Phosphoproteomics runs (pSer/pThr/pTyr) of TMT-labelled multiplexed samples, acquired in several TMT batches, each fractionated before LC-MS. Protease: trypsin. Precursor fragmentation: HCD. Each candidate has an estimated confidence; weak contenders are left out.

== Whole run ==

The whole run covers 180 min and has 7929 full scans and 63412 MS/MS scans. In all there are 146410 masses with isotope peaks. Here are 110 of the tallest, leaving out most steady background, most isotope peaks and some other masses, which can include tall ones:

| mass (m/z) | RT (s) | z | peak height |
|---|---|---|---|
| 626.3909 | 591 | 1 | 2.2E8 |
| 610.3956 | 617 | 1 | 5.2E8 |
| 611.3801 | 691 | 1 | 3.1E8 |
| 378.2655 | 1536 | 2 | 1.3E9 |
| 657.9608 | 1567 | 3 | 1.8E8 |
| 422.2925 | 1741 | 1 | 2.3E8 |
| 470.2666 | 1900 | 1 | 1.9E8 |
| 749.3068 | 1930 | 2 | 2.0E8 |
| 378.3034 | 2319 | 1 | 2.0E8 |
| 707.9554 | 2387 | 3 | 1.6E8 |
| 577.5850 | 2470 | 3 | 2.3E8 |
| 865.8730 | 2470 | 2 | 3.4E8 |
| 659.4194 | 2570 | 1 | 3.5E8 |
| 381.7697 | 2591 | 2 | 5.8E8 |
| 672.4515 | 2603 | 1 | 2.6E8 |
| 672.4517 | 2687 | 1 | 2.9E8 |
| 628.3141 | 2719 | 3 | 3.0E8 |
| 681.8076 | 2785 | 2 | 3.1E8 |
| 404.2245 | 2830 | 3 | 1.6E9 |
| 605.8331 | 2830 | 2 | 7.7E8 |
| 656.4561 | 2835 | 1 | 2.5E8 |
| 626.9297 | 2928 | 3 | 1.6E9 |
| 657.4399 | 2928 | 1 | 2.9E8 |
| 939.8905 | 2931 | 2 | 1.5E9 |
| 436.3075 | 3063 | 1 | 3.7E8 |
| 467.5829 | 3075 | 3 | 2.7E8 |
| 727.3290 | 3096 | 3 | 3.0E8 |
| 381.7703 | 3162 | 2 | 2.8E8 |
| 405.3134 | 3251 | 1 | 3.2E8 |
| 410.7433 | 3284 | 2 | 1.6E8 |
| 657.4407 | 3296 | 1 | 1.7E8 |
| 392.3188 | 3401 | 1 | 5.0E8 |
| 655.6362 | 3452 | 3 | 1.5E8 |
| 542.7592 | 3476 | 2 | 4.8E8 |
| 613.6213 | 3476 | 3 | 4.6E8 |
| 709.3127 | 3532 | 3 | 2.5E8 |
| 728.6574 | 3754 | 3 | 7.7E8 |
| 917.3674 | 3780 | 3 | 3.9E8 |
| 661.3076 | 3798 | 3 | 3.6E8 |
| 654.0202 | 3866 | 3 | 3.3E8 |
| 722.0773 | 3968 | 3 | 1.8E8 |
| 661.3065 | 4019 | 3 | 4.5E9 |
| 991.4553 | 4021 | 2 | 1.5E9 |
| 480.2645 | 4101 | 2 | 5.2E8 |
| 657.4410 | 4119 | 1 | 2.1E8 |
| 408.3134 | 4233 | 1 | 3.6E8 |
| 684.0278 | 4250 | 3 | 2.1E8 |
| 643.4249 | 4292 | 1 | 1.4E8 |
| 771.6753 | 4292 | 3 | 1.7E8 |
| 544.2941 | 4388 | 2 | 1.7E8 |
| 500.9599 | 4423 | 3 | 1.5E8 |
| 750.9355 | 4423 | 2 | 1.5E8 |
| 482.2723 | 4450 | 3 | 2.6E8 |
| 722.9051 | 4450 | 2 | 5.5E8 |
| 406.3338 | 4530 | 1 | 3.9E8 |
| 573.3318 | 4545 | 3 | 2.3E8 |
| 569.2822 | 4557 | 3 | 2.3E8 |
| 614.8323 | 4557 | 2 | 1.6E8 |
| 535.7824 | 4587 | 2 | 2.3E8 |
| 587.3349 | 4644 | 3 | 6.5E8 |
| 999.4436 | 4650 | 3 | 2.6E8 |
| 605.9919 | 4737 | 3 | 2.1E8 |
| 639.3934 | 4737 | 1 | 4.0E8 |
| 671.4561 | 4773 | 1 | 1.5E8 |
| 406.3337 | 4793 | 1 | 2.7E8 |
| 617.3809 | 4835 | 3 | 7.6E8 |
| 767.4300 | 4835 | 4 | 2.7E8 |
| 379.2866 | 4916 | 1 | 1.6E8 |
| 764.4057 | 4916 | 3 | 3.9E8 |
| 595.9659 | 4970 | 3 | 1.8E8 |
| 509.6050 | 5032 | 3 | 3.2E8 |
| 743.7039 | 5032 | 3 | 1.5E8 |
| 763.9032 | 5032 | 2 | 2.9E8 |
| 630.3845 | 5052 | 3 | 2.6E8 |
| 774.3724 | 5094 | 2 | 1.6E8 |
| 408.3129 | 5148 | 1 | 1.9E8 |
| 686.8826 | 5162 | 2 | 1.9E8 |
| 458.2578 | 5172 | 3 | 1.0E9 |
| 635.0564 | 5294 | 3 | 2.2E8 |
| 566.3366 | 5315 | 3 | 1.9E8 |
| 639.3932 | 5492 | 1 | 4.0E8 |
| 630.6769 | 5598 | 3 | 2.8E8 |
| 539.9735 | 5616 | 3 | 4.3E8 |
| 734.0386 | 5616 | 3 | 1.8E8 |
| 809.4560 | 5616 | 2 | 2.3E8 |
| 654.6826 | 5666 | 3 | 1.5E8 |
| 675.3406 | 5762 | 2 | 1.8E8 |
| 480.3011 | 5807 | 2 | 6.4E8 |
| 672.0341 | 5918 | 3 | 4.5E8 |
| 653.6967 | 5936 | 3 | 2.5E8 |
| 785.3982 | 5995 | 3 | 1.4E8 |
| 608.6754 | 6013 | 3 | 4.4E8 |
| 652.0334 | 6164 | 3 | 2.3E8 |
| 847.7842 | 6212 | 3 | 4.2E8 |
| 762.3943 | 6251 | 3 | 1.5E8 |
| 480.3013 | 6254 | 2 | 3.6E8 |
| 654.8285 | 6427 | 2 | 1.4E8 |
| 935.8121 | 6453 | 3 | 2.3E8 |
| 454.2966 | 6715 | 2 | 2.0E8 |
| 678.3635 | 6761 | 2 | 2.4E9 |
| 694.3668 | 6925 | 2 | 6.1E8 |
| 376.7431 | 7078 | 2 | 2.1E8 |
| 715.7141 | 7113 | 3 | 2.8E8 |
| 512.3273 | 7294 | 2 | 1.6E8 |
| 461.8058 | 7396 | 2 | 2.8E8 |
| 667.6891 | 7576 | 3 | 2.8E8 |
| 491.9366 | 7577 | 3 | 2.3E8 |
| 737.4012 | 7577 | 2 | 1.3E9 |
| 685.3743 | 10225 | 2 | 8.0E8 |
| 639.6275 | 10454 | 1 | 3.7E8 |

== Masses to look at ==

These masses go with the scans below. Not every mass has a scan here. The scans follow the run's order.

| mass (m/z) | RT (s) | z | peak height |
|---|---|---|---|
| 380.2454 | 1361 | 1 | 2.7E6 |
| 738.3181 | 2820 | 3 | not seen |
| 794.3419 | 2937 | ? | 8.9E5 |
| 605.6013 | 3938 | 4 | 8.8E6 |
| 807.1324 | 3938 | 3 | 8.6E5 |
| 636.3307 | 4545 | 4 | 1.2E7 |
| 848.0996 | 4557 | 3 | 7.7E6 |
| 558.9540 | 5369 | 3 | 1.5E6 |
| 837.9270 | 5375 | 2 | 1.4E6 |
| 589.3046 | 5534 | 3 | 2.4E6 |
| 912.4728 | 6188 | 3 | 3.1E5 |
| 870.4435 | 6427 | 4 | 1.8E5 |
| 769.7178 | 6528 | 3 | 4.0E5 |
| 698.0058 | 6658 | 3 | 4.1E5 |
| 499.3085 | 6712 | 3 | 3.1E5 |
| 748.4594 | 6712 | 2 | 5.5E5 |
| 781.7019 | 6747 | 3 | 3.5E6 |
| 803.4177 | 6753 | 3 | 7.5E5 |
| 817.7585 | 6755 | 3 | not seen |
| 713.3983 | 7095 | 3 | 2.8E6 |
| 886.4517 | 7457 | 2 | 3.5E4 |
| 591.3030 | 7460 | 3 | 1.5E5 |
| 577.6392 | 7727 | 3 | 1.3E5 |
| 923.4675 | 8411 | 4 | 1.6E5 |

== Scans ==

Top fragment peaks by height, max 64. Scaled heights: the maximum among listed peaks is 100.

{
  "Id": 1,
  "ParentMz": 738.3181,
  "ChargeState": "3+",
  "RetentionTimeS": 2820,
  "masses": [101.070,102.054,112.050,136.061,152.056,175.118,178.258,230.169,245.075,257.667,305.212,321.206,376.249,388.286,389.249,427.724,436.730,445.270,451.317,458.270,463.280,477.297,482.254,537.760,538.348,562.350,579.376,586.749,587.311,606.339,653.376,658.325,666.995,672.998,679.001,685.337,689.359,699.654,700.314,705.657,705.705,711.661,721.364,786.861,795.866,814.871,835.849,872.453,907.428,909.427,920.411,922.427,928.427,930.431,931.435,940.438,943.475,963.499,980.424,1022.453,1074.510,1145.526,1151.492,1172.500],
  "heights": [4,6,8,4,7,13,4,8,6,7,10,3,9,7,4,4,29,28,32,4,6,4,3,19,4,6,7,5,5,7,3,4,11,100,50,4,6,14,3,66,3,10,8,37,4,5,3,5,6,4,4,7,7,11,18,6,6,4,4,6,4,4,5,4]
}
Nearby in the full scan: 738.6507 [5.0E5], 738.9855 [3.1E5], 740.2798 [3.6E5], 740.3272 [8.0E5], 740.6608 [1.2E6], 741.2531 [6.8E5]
Peak labels: 175.118 -> y1, 389.249 -> y3, 586.749 -> y9 2+, 835.849 -> y14 2+, 376.249 -> b1, 458.270 -> y4-H3PO4, 587.311 -> y5-H3PO4, 872.453 -> y7-H3PO4, 436.730 -> y7-H3PO4 2+, 1074.510 -> y9-H3PO4, 537.760 -> y9-H3PO4 2+, 786.861 -> y14-H3PO4 2+, 445.270 -> b2-H3PO4, 943.475 -> b7-H3PO4, 1145.526 -> b9-H3PO4, 920.411 -> b14-H3PO4 2+, 705.657 -> precursor-H3PO4 3+, 101.070 -> imm. Q, 102.054 -> imm. E, 305.212 -> whole tag
Best candidate: [+304.2071]-AS[+79.9663]PSQADSDERES[+79.9663]LTR - 85% / [+304.2071]-ASPS[+79.9663]QADSDERES[+79.9663]LTR - 10%

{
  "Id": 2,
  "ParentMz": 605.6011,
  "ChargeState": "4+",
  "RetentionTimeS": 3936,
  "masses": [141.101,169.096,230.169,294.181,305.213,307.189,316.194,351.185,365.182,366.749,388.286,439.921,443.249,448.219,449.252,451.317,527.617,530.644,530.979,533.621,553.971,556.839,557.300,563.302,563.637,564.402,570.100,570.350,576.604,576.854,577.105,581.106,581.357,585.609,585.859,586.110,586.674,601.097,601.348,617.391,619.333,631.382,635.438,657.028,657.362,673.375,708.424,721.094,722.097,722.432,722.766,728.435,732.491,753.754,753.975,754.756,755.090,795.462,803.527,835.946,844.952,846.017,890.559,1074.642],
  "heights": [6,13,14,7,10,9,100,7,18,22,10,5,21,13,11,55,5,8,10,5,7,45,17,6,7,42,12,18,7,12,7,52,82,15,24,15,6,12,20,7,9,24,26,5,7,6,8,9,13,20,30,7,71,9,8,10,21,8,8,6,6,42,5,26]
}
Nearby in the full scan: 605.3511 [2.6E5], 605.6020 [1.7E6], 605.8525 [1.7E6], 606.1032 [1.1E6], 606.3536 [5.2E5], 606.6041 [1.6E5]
Peak labels: 451.317 -> y1, 564.402 -> y2, 635.438 -> y3, 732.491 -> y4, 366.749 -> y4 2+, 803.527 -> y5, 890.559 -> y6, 1074.642 -> y8, 753.975 -> y9 2+, 846.017 -> y11 2+, 365.182 -> b3 2+, 673.375 -> b6 2+, 449.252 -> b6 3+, 563.302 -> b10 3+, 619.333 -> b12 3+, 657.028 -> b13 3+, 631.382 -> b3-H3PO4, 316.194 -> b3-H3PO4 2+, 728.435 -> b4-H3PO4, 448.219 -> b5-H2O 2+, 795.462 -> b10-H3PO4 2+, 581.106 -> precursor-H3PO4 4+, 601.097 -> precursor-H2O 4+, 601.348 -> precursor-NH3 4+, 141.101 -> internal AP-CO, 169.096 -> internal AP, 617.391 -> internal PSK[+304.2071], 305.213 -> whole tag, 563.637 -> b10 3+ isotope, 581.357 -> precursor-H3PO4 4+ isotope, 657.362 -> b13 3+ isotope
Best candidate: [+304.2071]-RTS[+79.9663]PSK[+304.2071]PSSAPALK[+304.2071] - 95%

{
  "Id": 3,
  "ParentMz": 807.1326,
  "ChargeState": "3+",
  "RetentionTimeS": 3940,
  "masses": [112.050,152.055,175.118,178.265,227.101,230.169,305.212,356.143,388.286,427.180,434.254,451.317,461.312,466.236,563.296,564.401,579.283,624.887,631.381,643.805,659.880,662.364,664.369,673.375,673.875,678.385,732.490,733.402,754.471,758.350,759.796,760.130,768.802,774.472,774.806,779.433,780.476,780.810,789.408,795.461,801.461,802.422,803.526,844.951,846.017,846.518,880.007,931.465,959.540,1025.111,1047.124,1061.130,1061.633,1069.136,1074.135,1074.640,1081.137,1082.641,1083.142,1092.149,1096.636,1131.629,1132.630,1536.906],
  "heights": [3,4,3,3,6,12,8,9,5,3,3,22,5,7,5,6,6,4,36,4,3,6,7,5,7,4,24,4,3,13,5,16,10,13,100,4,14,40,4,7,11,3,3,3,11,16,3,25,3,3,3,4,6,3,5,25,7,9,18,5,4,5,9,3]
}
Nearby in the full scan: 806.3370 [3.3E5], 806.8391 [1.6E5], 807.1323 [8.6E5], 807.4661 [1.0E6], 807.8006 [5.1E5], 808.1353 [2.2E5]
The same neutral mass as scan 2, at another charge and at about the same time. The peaks in common include that scan's b6 2+, y1, y2, y4, y5, y8 and y11 2+.
Peak labels: 451.317 -> y1, 564.401 -> y2, 732.490 -> y4, 803.526 -> y5, 1074.640 -> y8, 846.017 -> y11 2+, 461.312 -> b1, 673.375 -> b6 2+, 631.381 -> b3-H3PO4, 664.369 -> b6-H2O 2+, 795.461 -> b10-H3PO4 2+, 774.472 -> precursor-H3PO4 3+, 801.461 -> precursor-NH3 3+, 305.212 -> whole tag, 673.875 -> b6 2+ isotope, 846.518 -> y11 2+ isotope
Best candidate: [+304.2071]-RTS[+79.9663]PSK[+304.2071]PSSAPALK[+304.2071] - 95%

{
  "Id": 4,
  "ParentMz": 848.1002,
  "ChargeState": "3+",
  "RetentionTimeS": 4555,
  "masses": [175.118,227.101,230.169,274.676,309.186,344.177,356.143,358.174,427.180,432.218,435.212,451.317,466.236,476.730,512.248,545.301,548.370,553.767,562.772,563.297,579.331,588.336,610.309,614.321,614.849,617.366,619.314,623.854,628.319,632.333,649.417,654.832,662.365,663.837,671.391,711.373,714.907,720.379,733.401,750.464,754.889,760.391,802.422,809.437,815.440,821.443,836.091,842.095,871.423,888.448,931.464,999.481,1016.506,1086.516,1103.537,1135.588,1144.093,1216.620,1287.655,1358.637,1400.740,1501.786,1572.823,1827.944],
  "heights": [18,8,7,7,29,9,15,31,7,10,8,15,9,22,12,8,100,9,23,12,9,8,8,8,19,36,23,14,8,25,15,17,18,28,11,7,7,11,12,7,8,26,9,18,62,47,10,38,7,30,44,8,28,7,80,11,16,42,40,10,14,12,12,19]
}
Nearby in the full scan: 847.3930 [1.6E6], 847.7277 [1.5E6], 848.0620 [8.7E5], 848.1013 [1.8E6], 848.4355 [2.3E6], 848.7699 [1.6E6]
Peak labels: 175.118 -> y1, 432.218 -> y3, 545.301 -> y4, 632.333 -> y5, 760.391 -> y6, 888.448 -> y7, 1016.506 -> y8, 1103.537 -> y9, 1216.620 -> y10, 1287.655 -> y11, 1400.740 -> y12, 1501.786 -> y13, 1572.823 -> y14, 1827.944 -> y17, 274.676 -> b2 2+, 358.174 -> b3 2+, 435.212 -> b5 2+, 628.319 -> b9 2+, 663.837 -> b10 2+, 720.379 -> b11 2+, 614.321 -> y5-H2O, 871.423 -> y7-NH3, 999.481 -> y8-NH3, 1086.516 -> y9-NH3, 617.366 -> b3-H3PO4, 309.186 -> b3-H3PO4 2+, 476.730 -> b6-H2O 2+, 512.248 -> b7-H2O 2+, 562.772 -> b8-H2O 2+, 579.331 -> b9-H3PO4 2+, 619.314 -> b9-H2O 2+, 614.849 -> b10-H3PO4 2+, 654.832 -> b10-H2O 2+, 671.391 -> b11-H3PO4 2+, 711.373 -> b11-H2O 2+, 714.907 -> b12-H3PO4 2+, 754.889 -> b12-H2O 2+, 815.440 -> precursor-H3PO4 3+, 842.095 -> precursor-H2O 3+
Best candidate: [+304.2071]-SRS[+79.9663]PGTATLALSQQQSLQER - 98%

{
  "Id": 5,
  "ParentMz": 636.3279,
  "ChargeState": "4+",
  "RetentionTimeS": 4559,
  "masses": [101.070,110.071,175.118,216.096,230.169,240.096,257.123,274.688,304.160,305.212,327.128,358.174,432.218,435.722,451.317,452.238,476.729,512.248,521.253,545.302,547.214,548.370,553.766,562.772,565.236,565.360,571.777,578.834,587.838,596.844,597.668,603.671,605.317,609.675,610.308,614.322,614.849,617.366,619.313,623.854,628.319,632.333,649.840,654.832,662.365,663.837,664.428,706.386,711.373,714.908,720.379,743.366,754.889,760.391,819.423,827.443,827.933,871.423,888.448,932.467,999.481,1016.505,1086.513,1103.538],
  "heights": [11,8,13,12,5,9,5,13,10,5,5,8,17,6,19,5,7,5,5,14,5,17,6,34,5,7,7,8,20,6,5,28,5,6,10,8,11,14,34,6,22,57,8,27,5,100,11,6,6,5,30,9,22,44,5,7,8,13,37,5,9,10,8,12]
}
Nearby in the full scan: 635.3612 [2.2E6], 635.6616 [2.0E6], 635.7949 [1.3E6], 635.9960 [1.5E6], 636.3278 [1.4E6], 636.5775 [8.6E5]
Same neutral mass as scan 4, in a different charge state and at about the same time. The peaks in common include that scan's y1, y3, y4, y5, y6, y7, y8 and y9.
Peak labels: 175.118 -> y1, 304.160 -> y2, 432.218 -> y3, 545.302 -> y4, 632.333 -> y5, 760.391 -> y6, 888.448 -> y7, 1016.505 -> y8, 1103.538 -> y9, 358.174 -> b3 2+, 521.253 -> b7 2+, 571.777 -> b8 2+, 628.319 -> b9 2+, 663.837 -> b10 2+, 720.379 -> b11 2+, 614.322 -> y5-H2O, 743.366 -> y6-NH3, 871.423 -> y7-NH3, 435.722 -> y7-H2O 2+, 999.481 -> y8-NH3, 1086.513 -> y9-NH3, 617.366 -> b3-H3PO4, 476.729 -> b6-H2O 2+, 512.248 -> b7-H2O 2+, 562.772 -> b8-H2O 2+, 619.313 -> b9-H2O 2+, 614.849 -> b10-H3PO4 2+, 654.832 -> b10-H2O 2+, 711.373 -> b11-H2O 2+, 714.908 -> b12-H3PO4 2+, 754.889 -> b12-H2O 2+, 216.096 -> internal SQ, 257.123 -> internal QQ, 101.070 -> imm. Q, 305.212 -> whole tag
Best candidate: [+304.2071]-SRS[+79.9663]PGTATLALSQQQSLQER - 90% / [+304.2071]-S[+79.9663]RSPGTATLALSQQQSLQER - 5%

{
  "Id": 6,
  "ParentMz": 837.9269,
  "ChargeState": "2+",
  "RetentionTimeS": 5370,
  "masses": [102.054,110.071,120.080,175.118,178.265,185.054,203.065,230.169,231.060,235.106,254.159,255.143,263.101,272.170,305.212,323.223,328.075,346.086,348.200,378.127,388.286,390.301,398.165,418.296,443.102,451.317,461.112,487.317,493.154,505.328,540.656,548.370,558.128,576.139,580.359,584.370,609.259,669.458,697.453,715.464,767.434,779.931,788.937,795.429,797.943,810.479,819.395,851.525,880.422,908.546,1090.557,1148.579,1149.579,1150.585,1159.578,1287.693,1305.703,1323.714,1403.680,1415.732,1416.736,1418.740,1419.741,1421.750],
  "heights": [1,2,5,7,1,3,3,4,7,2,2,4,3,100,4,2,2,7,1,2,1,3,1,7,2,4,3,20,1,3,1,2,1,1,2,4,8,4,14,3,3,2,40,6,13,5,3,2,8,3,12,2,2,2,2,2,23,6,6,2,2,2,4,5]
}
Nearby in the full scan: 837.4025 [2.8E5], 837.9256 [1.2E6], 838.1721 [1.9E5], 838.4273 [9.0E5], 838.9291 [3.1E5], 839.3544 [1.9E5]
Peak labels: 175.118 -> y1, 272.170 -> y2, 880.422 -> y10, 1090.557 -> y12, 418.296 -> b1, 795.429 -> b4, 1403.680 -> b12, 254.159 -> y2-H2O, 255.143 -> y2-NH3, 1159.578 -> y13-H3PO4, 487.317 -> b2-H3PO4, 584.370 -> b3-H3PO4, 697.453 -> b4-H3PO4, 851.525 -> b6-H3PO4, 908.546 -> b7-H3PO4, 1305.703 -> b12-H3PO4, 390.301 -> a1, 767.434 -> a4, 788.937 -> precursor-H3PO4 2+, 398.165 -> internal PGAGD, 305.212 -> whole tag
Best candidate: [+304.2071]-LS[+79.9663]PLPGGPGAGDPR - 99%

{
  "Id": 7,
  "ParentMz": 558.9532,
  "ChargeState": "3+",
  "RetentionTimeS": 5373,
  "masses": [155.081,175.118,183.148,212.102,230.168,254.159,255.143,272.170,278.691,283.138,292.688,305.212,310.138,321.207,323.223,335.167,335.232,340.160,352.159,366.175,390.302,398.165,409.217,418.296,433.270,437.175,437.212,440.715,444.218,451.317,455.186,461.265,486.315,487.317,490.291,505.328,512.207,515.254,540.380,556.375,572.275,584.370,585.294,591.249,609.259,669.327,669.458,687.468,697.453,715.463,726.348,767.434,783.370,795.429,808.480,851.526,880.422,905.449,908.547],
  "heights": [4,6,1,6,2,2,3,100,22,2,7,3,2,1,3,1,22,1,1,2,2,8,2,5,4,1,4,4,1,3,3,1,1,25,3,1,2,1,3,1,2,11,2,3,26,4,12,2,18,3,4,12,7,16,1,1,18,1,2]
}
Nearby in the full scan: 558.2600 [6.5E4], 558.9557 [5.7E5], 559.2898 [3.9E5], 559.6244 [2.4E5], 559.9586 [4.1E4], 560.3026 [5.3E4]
The same neutral mass as scan 6, at another charge and at about the same time. Shared peaks include scan 6's b1, b4, y1, y2 and y10.
Peak labels: 175.118 -> y1, 272.170 -> y2, 444.218 -> y4, 515.254 -> y5, 572.275 -> y6, 669.327 -> y7, 335.167 -> y7 2+, 726.348 -> y8, 783.370 -> y9, 880.422 -> y10, 440.715 -> y10 2+, 418.296 -> b1, 585.294 -> b2, 795.429 -> b4, 254.159 -> y2-H2O, 255.143 -> y2-NH3, 487.317 -> b2-H3PO4, 584.370 -> b3-H3PO4, 697.453 -> b4-H3PO4, 851.526 -> b6-H3PO4, 908.547 -> b7-H3PO4, 390.302 -> a1, 767.434 -> a4, 155.081 -> internal PG, 212.102 -> internal PGG, 283.138 -> internal GPGA, 366.175 -> internal PGGPG, 398.165 -> internal PGAGD, 437.212 -> internal PGGPGA, 305.212 -> whole tag
Best candidate: [+304.2071]-LS[+79.9663]PLPGGPGAGDPR - 98%

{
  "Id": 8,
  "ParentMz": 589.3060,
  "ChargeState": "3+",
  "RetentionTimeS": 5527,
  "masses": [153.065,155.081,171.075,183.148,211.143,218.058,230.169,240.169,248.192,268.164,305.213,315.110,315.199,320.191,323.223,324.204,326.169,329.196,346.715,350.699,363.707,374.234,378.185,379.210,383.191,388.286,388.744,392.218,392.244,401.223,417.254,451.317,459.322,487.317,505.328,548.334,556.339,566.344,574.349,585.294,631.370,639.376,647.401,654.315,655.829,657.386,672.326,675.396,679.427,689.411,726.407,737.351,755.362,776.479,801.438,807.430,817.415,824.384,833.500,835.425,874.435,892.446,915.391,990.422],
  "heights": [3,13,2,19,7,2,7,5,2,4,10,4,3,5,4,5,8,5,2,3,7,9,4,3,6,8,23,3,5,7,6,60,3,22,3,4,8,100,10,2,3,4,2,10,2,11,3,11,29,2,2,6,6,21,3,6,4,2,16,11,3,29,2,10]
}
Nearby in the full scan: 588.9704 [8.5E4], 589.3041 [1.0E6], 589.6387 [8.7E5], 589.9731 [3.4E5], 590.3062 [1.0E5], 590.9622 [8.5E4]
Peak labels: 451.317 -> y1, 566.344 -> y2, 679.427 -> y3, 776.479 -> y4, 388.744 -> y4 2+, 833.500 -> y5, 417.254 -> y5 2+, 585.294 -> b2, 672.326 -> b3, 990.422 -> b6, 548.334 -> y2-H2O, 487.317 -> b2-H3PO4, 574.349 -> b3-H3PO4, 654.315 -> b3-H2O, 675.396 -> b4-H3PO4, 755.362 -> b4-H2O, 835.425 -> b5-H3PO4, 915.391 -> b5-H2O, 892.446 -> b6-H3PO4, 155.081 -> internal GP, 183.148 -> internal PL-CO, 211.143 -> internal PL, 218.058 -> internal C[+57.0215]G, 268.164 -> internal GPL, 315.110 -> internal C[+57.0215]GP, 326.169 -> internal PLD, 383.191 -> internal GPLD, 305.213 -> whole tag
Best candidate: [+304.2071]-S[+79.9663]ISTC[+57.0215]GPLDK[+304.2071] - 55% / [+304.2071]-SIS[+79.9663]TC[+57.0215]GPLDK[+304.2071] - 40%

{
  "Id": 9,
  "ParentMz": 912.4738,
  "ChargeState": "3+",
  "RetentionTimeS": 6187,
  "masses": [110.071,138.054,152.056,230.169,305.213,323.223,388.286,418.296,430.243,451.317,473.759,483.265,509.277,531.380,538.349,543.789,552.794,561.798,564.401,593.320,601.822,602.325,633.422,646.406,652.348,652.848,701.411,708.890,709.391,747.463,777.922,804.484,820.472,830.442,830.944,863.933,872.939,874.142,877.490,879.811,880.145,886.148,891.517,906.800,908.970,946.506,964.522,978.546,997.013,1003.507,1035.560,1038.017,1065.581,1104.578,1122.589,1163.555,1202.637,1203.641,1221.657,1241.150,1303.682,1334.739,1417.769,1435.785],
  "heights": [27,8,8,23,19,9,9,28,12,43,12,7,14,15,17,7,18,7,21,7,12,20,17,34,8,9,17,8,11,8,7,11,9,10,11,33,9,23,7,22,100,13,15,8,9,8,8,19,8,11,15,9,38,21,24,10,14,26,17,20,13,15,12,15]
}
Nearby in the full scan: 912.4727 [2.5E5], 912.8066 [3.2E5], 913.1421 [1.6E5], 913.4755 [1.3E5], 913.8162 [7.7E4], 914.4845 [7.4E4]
Peak labels: 451.317 -> y1, 564.401 -> y2, 1163.555 -> y8, 418.296 -> b1, 531.380 -> b2, 646.406 -> b3, 820.472 -> b5, 877.490 -> b6, 964.522 -> b7, 1035.560 -> b8, 1122.589 -> b9, 1221.657 -> b10, 1334.739 -> b11, 1435.785 -> b12, 830.442 -> b14 2+, 633.422 -> y3-H3PO4, 747.463 -> y4-H3PO4, 804.484 -> y5-H3PO4, 891.517 -> y6-H3PO4, 978.546 -> y7-H3PO4, 1065.581 -> y8-H3PO4, 1202.637 -> y9-H3PO4, 601.822 -> y9-H3PO4 2+, 1303.682 -> y10-H3PO4, 652.348 -> y10-H3PO4 2+, 708.890 -> y11-H3PO4 2+, 946.506 -> b7-H2O, 1104.578 -> b9-H2O, 1203.641 -> b10-H2O, 1417.769 -> b12-H2O, 777.922 -> b13-H2O 2+, 879.811 -> precursor-H3PO4 3+, 906.800 -> precursor-NH3 3+, 110.071 -> imm. H, 305.213 -> whole tag, 652.848 -> y10-H3PO4 2+ isotope, 709.391 -> y11-H3PO4 2+ isotope, 830.944 -> b14 2+ isotope
Best candidate: [+304.2071]-LIDSSGSASVLTHSSSGNS[+79.9663]LK[+304.2071] - 99%

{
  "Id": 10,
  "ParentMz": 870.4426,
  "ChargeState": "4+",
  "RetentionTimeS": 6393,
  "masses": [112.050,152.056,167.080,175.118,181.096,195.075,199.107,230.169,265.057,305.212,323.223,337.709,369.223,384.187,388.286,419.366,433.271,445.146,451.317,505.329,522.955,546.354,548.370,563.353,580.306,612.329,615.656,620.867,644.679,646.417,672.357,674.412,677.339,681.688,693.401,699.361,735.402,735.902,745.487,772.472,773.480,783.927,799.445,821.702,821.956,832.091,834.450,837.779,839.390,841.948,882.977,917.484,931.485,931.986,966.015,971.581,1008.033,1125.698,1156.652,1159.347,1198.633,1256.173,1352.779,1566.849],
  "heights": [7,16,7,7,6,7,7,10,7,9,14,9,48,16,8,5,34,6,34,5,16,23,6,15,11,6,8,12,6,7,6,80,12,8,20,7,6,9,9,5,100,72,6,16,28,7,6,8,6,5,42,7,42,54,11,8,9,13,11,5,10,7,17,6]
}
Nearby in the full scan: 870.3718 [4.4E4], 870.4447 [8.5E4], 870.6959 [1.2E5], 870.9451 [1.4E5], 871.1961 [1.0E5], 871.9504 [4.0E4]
Peak labels: 175.118 -> y1, 369.223 -> y3, 693.401 -> y6, 1125.698 -> y7, 563.353 -> y7 2+, 620.867 -> y8 2+, 735.402 -> y11 2+, 1566.849 -> y12, 783.927 -> y12 2+, 522.955 -> y12 3+, 834.450 -> y13 2+, 882.977 -> y14 2+, 433.271 -> b1, 546.354 -> b2, 674.412 -> b3, 773.480 -> b4, 971.581 -> b6, 1156.652 -> b8, 917.484 -> y15-H3PO4 2+, 966.015 -> y16-H3PO4 2+, 1352.779 -> b10-H3PO4, 646.417 -> a3, 745.487 -> a4, 181.096 -> internal PT-H2O, 199.107 -> internal PT, 265.057 -> internal PS[+79.9663], 384.187 -> internal PTGQ, 305.212 -> whole tag, 735.902 -> y11 2+ isotope
Best candidate: [+304.2071]-QLQVPTGQLT[+79.9663]PS[+79.9663]PTPGGDDK[+304.2071]PQVPPR - 95%

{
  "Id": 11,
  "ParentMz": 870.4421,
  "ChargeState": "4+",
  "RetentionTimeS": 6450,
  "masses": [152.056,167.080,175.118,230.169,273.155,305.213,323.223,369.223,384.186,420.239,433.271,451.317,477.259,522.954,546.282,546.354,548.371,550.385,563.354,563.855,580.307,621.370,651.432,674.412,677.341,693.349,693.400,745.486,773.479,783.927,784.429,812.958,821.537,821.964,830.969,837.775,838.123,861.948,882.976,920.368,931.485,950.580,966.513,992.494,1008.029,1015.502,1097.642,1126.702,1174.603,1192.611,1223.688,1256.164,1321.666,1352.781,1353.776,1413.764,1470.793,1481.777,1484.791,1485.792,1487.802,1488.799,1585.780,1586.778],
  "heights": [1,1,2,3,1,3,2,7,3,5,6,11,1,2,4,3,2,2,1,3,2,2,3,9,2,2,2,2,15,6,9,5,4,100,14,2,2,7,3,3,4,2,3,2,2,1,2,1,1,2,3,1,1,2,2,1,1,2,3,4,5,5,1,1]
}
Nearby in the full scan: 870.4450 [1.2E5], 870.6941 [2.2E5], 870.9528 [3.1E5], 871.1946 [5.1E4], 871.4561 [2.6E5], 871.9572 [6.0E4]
The same precursor as scan 10. The peaks in common include that scan's b4, y1, y3, y6, y7 2+, y12 2+, y12 3+ and y14 2+.
Peak labels: 175.118 -> y1, 369.223 -> y3, 693.400 -> y6, 563.354 -> y7 2+, 783.927 -> y12 2+, 522.954 -> y12 3+, 882.976 -> y14 2+, 433.271 -> b1, 546.354 -> b2, 674.412 -> b3, 773.479 -> b4, 1352.781 -> b10-H3PO4, 745.486 -> a4, 305.213 -> whole tag, 784.429 -> y12 2+ isotope, 1353.776 -> b10-H3PO4 isotope
Best candidate: [+304.2071]-QLQVPTGQLT[+79.9663]PS[+79.9663]PTPGGDDK[+304.2071]PQVPPR - 55% / [+304.2071]-QLQVPT[+79.9663]GQLTPS[+79.9663]PTPGGDDK[+304.2071]PQVPPR - 20% / [+304.2071]-QLQVPTGQLTPS[+79.9663]PT[+79.9663]PGGDDK[+304.2071]PQVPPR - 5% / another sequence or form - 20%

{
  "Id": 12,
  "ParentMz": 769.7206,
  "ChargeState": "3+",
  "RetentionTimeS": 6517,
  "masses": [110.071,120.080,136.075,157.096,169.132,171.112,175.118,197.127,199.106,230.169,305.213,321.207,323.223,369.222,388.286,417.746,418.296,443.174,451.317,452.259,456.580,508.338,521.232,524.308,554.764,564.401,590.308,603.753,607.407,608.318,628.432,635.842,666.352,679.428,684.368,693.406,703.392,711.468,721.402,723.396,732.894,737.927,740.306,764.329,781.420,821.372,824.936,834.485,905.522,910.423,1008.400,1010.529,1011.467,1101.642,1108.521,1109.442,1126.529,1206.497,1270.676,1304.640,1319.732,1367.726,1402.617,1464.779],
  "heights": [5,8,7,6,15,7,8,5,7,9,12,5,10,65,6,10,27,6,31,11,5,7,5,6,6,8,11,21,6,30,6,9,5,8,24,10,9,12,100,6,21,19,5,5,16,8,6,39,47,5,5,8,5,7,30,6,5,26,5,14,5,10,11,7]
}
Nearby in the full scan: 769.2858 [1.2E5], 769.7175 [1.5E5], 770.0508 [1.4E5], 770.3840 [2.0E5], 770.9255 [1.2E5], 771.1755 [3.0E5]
Peak labels: 175.118 -> y1, 369.222 -> y3, 764.329 -> y6, 1008.400 -> y8, 1109.442 -> y9, 1206.497 -> y10, 603.753 -> y10 2+, 1402.617 -> y12, 608.318 -> b3, 721.402 -> b4, 834.485 -> b5, 905.522 -> b6, 1101.642 -> b8, 452.259 -> y4-H3PO4, 666.352 -> y6-H3PO4, 910.423 -> y8-H3PO4, 1011.467 -> y9-H3PO4, 1108.521 -> y10-H3PO4, 554.764 -> y10-H3PO4 2+, 1304.640 -> y12-H3PO4, 590.308 -> b3-H2O, 703.392 -> b4-H2O, 693.406 -> a4, 169.132 -> internal PV-CO, 171.112 -> internal PT-CO, 197.127 -> internal PV, 199.106 -> internal PT, 443.174 -> internal PTED, 305.213 -> whole tag
Best candidate: [+304.2071]-ESSIIAPVPTEDVDT[+79.9663]PPR - 98%

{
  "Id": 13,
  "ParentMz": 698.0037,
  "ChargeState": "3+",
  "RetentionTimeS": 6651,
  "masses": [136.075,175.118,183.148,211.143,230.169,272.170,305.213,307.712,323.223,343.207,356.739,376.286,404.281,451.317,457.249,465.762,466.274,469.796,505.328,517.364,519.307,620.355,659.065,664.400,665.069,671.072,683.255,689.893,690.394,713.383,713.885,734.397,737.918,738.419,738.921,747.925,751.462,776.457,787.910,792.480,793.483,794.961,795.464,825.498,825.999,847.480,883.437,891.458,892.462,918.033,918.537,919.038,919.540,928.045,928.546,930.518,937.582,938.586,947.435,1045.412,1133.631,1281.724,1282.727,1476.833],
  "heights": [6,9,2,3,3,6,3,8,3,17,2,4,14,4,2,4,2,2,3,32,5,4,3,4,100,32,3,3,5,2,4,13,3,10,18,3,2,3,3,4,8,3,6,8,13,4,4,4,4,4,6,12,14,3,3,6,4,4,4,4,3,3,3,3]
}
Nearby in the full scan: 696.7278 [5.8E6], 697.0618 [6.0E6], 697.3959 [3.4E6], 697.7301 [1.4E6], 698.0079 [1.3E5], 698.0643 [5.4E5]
Peak labels: 175.118 -> y1, 272.170 -> y2, 683.255 -> y5, 1045.412 -> y9, 519.307 -> b2, 620.355 -> b3, 734.397 -> b4, 847.480 -> b5, 947.435 -> y9-H3PO4, 930.518 -> b6-H2O, 305.213 -> whole tag
Best candidate: [+304.2071]-DVTNLTVGGFTPM[+15.9949]S[+79.9663]PR - 85% / another sequence or form - 15%

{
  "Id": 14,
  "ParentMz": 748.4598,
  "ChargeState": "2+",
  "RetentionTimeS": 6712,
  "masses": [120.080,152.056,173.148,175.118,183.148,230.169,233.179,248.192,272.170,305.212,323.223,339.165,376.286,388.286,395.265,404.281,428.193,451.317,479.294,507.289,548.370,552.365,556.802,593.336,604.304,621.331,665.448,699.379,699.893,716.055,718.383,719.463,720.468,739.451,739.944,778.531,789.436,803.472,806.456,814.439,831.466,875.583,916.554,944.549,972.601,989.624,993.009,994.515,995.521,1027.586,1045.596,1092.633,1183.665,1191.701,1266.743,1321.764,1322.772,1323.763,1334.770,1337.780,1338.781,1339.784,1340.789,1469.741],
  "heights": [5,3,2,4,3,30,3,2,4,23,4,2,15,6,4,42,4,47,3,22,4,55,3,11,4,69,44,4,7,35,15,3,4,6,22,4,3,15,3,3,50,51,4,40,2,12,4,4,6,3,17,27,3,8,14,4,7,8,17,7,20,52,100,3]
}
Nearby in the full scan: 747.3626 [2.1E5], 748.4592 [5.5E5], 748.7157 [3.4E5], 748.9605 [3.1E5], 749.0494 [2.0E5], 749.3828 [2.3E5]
Peak labels: 451.317 -> y1, 552.365 -> y2, 665.448 -> y3, 778.531 -> y4, 875.583 -> y5, 989.624 -> y6, 1092.633 -> y7, 404.281 -> b1, 507.289 -> b2, 621.331 -> b3, 718.383 -> b4, 831.466 -> b5, 944.549 -> b6, 1045.596 -> b7, 972.601 -> y6-NH3, 604.304 -> b3-NH3, 814.439 -> b5-NH3, 1027.586 -> b7-H2O, 376.286 -> a1, 479.294 -> a2, 593.336 -> a3, 803.472 -> a5, 916.554 -> a6, 739.451 -> precursor-H2O 2+, 739.944 -> precursor-NH3 2+, 428.193 -> internal CNPI, 305.212 -> whole tag
Best candidate: [+304.2071]-VCNPIITK[+304.2071] - 99%

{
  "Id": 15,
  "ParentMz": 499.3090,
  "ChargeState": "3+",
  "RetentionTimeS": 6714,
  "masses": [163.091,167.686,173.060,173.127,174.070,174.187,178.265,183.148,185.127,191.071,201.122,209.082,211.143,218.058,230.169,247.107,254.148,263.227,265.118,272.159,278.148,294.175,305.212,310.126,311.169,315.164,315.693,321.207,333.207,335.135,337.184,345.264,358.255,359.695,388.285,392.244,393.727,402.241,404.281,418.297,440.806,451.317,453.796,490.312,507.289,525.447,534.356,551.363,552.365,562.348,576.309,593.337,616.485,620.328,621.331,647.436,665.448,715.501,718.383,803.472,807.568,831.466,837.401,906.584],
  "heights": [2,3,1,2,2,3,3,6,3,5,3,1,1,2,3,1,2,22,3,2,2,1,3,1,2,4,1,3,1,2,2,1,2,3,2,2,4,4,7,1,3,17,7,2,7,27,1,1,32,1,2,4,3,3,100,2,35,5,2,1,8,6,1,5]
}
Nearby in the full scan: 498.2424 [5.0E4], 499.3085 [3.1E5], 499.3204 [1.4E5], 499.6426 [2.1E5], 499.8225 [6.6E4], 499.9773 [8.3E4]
The same neutral mass as scan 14, at another charge and at about the same time. The peaks in common include scan 14's b1, b2, b3, b4, b5, y1, y2 and y3.
Peak labels: 451.317 -> y1, 552.365 -> y2, 665.448 -> y3, 404.281 -> b1, 507.289 -> b2, 621.331 -> b3, 718.383 -> b4, 831.466 -> b5, 534.356 -> y2-H2O, 647.436 -> y3-H2O, 593.337 -> a3, 803.472 -> a5, 183.148 -> internal PI-CO, 211.143 -> internal PI, 218.058 -> internal CN, 305.212 -> whole tag
Best candidate: [+304.2071]-VCNPIITK[+304.2071] - 99%

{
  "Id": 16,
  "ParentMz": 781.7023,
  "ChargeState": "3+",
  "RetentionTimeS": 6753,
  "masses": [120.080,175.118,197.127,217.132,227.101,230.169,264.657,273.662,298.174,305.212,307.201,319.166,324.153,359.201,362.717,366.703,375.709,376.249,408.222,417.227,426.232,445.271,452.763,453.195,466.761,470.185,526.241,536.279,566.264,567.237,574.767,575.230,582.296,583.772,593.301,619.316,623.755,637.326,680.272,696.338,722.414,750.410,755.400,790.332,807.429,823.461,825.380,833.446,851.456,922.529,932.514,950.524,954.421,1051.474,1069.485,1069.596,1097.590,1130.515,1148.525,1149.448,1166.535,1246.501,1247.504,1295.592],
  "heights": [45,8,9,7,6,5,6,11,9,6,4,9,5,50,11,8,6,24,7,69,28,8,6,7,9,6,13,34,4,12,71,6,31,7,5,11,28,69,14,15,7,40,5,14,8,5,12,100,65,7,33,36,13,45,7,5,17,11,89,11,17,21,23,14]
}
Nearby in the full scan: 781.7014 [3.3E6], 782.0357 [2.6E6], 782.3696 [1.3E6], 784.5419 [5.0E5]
Peak labels: 175.118 -> y1, 359.201 -> y3, 680.272 -> y6, 1149.448 -> y10, 575.230 -> y10 2+, 1246.501 -> y11, 623.755 -> y11 2+, 376.249 -> b1, 536.279 -> b2, 637.326 -> b3, 750.410 -> b4, 851.456 -> b5, 950.524 -> b6, 1097.590 -> b7, 582.296 -> y6-H3PO4, 696.338 -> y7-H3PO4, 825.380 -> y8-H3PO4, 954.421 -> y9-H3PO4, 1051.474 -> y10-H3PO4, 526.241 -> y10-H3PO4 2+, 1148.525 -> y11-H3PO4, 574.767 -> y11-H3PO4 2+, 1295.592 -> y12-H3PO4, 619.316 -> b3-H2O, 833.446 -> b5-H2O, 932.514 -> b6-H2O, 722.414 -> a4, 823.461 -> a5, 922.529 -> a6, 1069.596 -> a7, 227.101 -> internal PE, 324.153 -> internal PPE, 453.195 -> internal PPEE, 470.185 -> internal PEEN, 567.237 -> internal PPEEN, 120.080 -> imm. F, 305.212 -> whole tag, 1247.504 -> y11 isotope
Best candidate: [+304.2071]-AC[+57.0215]TLTVFPPEENPGS[+79.9663]PSR - 98%

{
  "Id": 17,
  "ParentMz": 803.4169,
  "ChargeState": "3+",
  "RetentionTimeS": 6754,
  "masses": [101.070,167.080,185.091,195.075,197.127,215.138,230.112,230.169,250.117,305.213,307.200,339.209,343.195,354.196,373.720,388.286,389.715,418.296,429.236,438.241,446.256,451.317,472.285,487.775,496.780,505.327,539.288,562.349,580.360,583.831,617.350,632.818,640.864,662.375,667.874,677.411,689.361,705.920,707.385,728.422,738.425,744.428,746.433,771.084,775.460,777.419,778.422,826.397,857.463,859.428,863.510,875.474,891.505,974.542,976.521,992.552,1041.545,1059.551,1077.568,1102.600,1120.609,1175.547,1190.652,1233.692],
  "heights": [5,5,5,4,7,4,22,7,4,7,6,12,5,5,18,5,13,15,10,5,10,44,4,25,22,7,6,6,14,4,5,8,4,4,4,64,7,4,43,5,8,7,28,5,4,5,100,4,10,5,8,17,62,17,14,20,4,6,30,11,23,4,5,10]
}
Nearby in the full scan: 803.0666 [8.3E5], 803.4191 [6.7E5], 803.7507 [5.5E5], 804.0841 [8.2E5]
Peak labels: 451.317 -> y1, 580.360 -> y2, 677.411 -> y3, 339.209 -> y3 2+, 1175.547 -> y7, 418.296 -> b1, 505.327 -> b2, 707.385 -> b4, 778.422 -> b5, 891.505 -> b6, 992.552 -> b7, 1120.609 -> b8, 1233.692 -> b9, 562.349 -> y2-H2O, 746.433 -> y4-H3PO4, 826.397 -> y4-H2O, 373.720 -> y4-H3PO4 2+, 875.474 -> y5-H3PO4, 438.241 -> y5-H3PO4 2+, 976.521 -> y6-H3PO4, 1077.568 -> y7-H3PO4, 539.288 -> y7-H3PO4 2+, 1190.652 -> y8-H3PO4, 974.542 -> b7-H2O, 1102.600 -> b8-H2O, 863.510 -> a6, 197.127 -> internal IT-H2O, 215.138 -> internal IT, 230.112 -> internal TQ, 343.195 -> internal ITQ, 101.070 -> imm. Q, 305.213 -> whole tag
Best candidate: [+304.2071]-LSSDAITQITTES[+79.9663]PEK[+304.2071] - 99%

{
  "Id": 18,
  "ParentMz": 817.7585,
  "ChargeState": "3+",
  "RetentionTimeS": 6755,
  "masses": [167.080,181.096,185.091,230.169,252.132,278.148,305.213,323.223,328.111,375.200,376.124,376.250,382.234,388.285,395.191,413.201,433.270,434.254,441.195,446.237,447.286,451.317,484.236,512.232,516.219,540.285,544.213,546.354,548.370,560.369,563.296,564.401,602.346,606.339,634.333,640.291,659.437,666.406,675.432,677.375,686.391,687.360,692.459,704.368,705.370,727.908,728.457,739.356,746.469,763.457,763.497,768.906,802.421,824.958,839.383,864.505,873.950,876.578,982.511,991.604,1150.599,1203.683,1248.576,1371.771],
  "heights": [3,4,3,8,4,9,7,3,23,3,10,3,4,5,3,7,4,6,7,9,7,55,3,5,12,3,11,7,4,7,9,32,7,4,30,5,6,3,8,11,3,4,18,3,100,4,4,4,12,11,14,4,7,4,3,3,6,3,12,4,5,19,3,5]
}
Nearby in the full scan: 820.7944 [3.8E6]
Peak labels: 451.317 -> y1, 564.401 -> y2, 692.459 -> y3, 763.497 -> y4, 876.578 -> y5, 991.604 -> y6, 1203.683 -> y8, 602.346 -> y8 2+, 1371.771 -> y10, 686.391 -> y10 2+, 873.950 -> y13 2+, 434.254 -> b1, 563.296 -> b2, 634.333 -> b3, 705.370 -> b4, 802.421 -> b5, 1248.576 -> b9, 675.432 -> y3-NH3, 746.469 -> y4-NH3, 727.908 -> y11-H3PO4 2+, 824.958 -> y13-H3PO4 2+, 687.360 -> b4-H2O, 982.511 -> b7-H3PO4, 1150.599 -> b9-H3PO4, 606.339 -> a3, 677.375 -> a4, 328.111 -> internal PDD, 376.124 -> internal PPT[+79.9663], 441.195 -> internal PDDL, 512.232 -> internal PDDLA, 544.213 -> internal PPT[+79.9663]PA, 640.291 -> internal PDDLAQ, 305.213 -> whole tag
Best candidate: [+304.2071]-EEAAPPT[+79.9663]PAPDDLAQLK[+304.2071] - 99%

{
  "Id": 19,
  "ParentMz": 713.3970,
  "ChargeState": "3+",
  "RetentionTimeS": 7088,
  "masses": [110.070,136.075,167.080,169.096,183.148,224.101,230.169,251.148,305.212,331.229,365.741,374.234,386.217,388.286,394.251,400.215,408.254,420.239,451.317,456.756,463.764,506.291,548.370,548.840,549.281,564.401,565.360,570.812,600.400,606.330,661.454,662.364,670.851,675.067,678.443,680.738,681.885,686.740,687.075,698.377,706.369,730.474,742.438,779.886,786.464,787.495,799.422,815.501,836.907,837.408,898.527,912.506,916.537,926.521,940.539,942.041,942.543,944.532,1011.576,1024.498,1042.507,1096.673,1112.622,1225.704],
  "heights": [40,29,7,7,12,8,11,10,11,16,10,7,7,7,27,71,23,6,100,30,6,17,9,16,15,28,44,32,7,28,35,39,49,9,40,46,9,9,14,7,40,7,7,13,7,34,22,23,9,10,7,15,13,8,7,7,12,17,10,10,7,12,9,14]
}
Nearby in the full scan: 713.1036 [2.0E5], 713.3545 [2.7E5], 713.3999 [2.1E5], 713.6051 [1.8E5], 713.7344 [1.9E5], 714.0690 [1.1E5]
Peak labels: 451.317 -> y1, 565.360 -> y2, 678.443 -> y3, 815.501 -> y4, 408.254 -> y4 2+, 1096.673 -> y7, 548.840 -> y7 2+, 698.377 -> b3, 1042.507 -> b7, 600.400 -> b3-H3PO4, 786.464 -> b5-H3PO4, 944.532 -> b7-H3PO4, 1024.498 -> b7-H2O, 1112.622 -> b9-H3PO4, 1225.704 -> b10-H3PO4, 681.885 -> b11-H3PO4 2+, 680.738 -> precursor-H3PO4 3+, 110.070 -> imm. H, 305.212 -> whole tag
Best candidate: [+304.2071]-S[+79.9663]LLGESAPALHLNK[+304.2071] - 95%

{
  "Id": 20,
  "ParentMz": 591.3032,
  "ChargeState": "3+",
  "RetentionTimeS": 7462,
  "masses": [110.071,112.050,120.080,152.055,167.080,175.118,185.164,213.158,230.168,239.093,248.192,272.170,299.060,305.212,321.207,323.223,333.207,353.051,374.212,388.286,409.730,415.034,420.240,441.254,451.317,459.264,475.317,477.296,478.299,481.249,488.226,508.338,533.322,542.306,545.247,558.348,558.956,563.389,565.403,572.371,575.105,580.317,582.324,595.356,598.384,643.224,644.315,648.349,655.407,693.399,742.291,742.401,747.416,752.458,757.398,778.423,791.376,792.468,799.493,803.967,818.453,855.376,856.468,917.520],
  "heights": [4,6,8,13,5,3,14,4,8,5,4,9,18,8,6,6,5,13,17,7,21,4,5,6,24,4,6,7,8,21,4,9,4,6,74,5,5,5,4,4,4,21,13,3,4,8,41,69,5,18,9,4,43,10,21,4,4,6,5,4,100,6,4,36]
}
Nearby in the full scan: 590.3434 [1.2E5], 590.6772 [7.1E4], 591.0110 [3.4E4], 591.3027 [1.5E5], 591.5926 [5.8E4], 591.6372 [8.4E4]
Peak labels: 175.118 -> y1, 272.170 -> y2, 643.224 -> y5, 742.291 -> y6, 855.376 -> y7, 420.240 -> b1, 533.322 -> b2, 648.349 -> b3, 747.416 -> b4, 818.453 -> b5, 917.520 -> b6, 488.226 -> y4-H3PO4, 545.247 -> y5-H3PO4, 644.315 -> y6-H3PO4, 757.398 -> y7-H3PO4, 791.376 -> y7-CH4SO, 856.468 -> y8-H3PO4, 185.164 -> internal VL-CO, 213.158 -> internal VL, 305.212 -> whole tag
Best candidate: [+304.2071]-DLDVAVLVGS[+79.9663]M[+15.9949]PR - 98%

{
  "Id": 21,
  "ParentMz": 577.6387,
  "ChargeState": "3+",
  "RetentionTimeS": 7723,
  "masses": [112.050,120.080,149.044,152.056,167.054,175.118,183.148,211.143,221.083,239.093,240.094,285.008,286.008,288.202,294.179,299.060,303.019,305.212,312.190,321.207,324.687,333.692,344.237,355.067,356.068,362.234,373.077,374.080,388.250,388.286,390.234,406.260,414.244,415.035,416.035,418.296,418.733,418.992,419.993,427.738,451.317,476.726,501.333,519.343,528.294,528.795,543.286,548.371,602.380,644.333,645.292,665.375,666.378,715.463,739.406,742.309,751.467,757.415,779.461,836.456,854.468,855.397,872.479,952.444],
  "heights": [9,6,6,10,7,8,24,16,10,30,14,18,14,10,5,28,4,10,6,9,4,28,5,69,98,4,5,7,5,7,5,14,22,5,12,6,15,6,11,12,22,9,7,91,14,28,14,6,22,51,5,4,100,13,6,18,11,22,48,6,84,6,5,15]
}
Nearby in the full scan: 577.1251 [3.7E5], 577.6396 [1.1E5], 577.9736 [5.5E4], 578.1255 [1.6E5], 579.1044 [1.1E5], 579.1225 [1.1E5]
Peak labels: 175.118 -> y1, 288.202 -> y2, 742.309 -> y6, 855.397 -> y7, 952.444 -> y8, 476.726 -> y8 2+, 406.260 -> b1, 519.343 -> b2, 666.378 -> b3, 779.461 -> b4, 414.244 -> y4-H3PO4, 543.286 -> y5-H3PO4, 644.333 -> y6-H3PO4, 757.415 -> y7-H3PO4, 854.468 -> y8-H3PO4, 427.738 -> y8-H3PO4 2+, 501.333 -> b2-H2O, 602.380 -> b3-CH4SO, 715.463 -> b4-CH4SO, 751.467 -> a4, 183.148 -> internal LP-CO, 211.143 -> internal LP, 294.179 -> internal PLT-H2O, 312.190 -> internal PLT, 305.212 -> whole tag
Best candidate: [+304.2071]-TLM[+15.9949]LPLTEGS[+79.9663]LR - 98%

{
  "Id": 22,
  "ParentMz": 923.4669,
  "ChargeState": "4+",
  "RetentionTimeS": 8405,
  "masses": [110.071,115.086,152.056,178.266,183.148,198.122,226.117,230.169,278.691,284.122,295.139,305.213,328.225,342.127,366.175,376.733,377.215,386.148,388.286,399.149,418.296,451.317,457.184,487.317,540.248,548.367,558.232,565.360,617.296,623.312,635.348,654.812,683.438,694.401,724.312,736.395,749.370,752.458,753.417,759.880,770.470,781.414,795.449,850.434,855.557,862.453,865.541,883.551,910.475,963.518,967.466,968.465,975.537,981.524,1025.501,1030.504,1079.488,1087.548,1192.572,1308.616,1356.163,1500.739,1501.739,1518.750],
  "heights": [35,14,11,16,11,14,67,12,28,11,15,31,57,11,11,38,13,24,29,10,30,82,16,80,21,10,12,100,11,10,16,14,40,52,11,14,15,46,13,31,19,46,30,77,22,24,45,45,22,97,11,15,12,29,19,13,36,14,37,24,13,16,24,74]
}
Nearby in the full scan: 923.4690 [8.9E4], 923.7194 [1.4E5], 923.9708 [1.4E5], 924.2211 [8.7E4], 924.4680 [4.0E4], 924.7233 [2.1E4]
Peak labels: 451.317 -> y1, 565.360 -> y2, 694.401 -> y3, 795.449 -> y4, 910.475 -> y5, 1025.501 -> y6, 1308.616 -> y9, 654.812 -> y9 2+, 1518.750 -> y11, 759.880 -> y11 2+, 418.296 -> b1, 781.414 -> b4, 981.524 -> b6, 1030.504 -> b16 2+, 617.296 -> y8-H2O 2+, 1500.739 -> y11-H2O, 487.317 -> b2-H3PO4, 683.438 -> b4-H3PO4, 770.470 -> b5-H3PO4, 850.434 -> b5-H2O, 883.551 -> b6-H3PO4, 963.518 -> b6-H2O, 753.417 -> a4, 198.122 -> internal PQ-CO, 226.117 -> internal PQ, 284.122 -> internal GPE, 342.127 -> internal PED, 386.148 -> internal PQC[+57.0215], 399.149 -> internal GPED, 457.184 -> internal PQC[+57.0215]A, 558.232 -> internal PQC[+57.0215]AT, 110.071 -> imm. H, 305.213 -> whole tag, 1501.739 -> y11-H2O isotope
Best candidate: [+304.2071]-IS[+79.9663]PVSLPQC[+57.0215]ATGEVVHIPIGPEDDTENK[+304.2071] - 99%

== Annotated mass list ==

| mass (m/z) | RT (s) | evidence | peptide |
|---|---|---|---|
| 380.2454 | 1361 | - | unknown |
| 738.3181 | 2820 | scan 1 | [+304.2071]-AS[+79.9663]PSQADSDERES[+79.9663]LTR (site uncertain) |
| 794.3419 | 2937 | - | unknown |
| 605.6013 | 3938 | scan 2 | [+304.2071]-RTS[+79.9663]PSK[+304.2071]PSSAPALK[+304.2071] |
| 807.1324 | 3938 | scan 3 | [+304.2071]-RTS[+79.9663]PSK[+304.2071]PSSAPALK[+304.2071] |
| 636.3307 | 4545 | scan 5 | [+304.2071]-SRS[+79.9663]PGTATLALSQQQSLQER (site uncertain) |
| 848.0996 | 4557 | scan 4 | [+304.2071]-SRS[+79.9663]PGTATLALSQQQSLQER |
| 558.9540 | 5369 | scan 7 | [+304.2071]-LS[+79.9663]PLPGGPGAGDPR |
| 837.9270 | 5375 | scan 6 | [+304.2071]-LS[+79.9663]PLPGGPGAGDPR |
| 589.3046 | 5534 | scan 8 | [+304.2071]-S[+79.9663]ISTC[+57.0215]GPLDK[+304.2071] (site uncertain) |
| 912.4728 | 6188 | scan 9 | [+304.2071]-LIDSSGSASVLTHSSSGNS[+79.9663]LK[+304.2071] |
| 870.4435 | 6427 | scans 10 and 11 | [+304.2071]-QLQVPTGQLT[+79.9663]PS[+79.9663]PTPGGDDK[+304.2071]PQVPPR |
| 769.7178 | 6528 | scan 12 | [+304.2071]-ESSIIAPVPTEDVDT[+79.9663]PPR |
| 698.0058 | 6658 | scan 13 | [+304.2071]-DVTNLTVGGFTPM[+15.9949]S[+79.9663]PR |
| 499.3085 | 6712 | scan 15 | [+304.2071]-VCNPIITK[+304.2071] |
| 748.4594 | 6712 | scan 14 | [+304.2071]-VCNPIITK[+304.2071] |
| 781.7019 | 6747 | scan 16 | [+304.2071]-AC[+57.0215]TLTVFPPEENPGS[+79.9663]PSR |
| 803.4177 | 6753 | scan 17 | [+304.2071]-LSSDAITQITTES[+79.9663]PEK[+304.2071] |
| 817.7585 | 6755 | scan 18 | [+304.2071]-EEAAPPT[+79.9663]PAPDDLAQLK[+304.2071] |
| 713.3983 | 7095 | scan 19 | [+304.2071]-S[+79.9663]LLGESAPALHLNK[+304.2071] |
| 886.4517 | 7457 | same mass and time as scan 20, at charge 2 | [+304.2071]-DLDVAVLVGS[+79.9663]M[+15.9949]PR |
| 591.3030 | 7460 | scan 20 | [+304.2071]-DLDVAVLVGS[+79.9663]M[+15.9949]PR |
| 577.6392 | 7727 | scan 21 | [+304.2071]-TLM[+15.9949]LPLTEGS[+79.9663]LR |
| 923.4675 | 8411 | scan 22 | [+304.2071]-IS[+79.9663]PVSLPQC[+57.0215]ATGEVVHIPIGPEDDTENK[+304.2071] |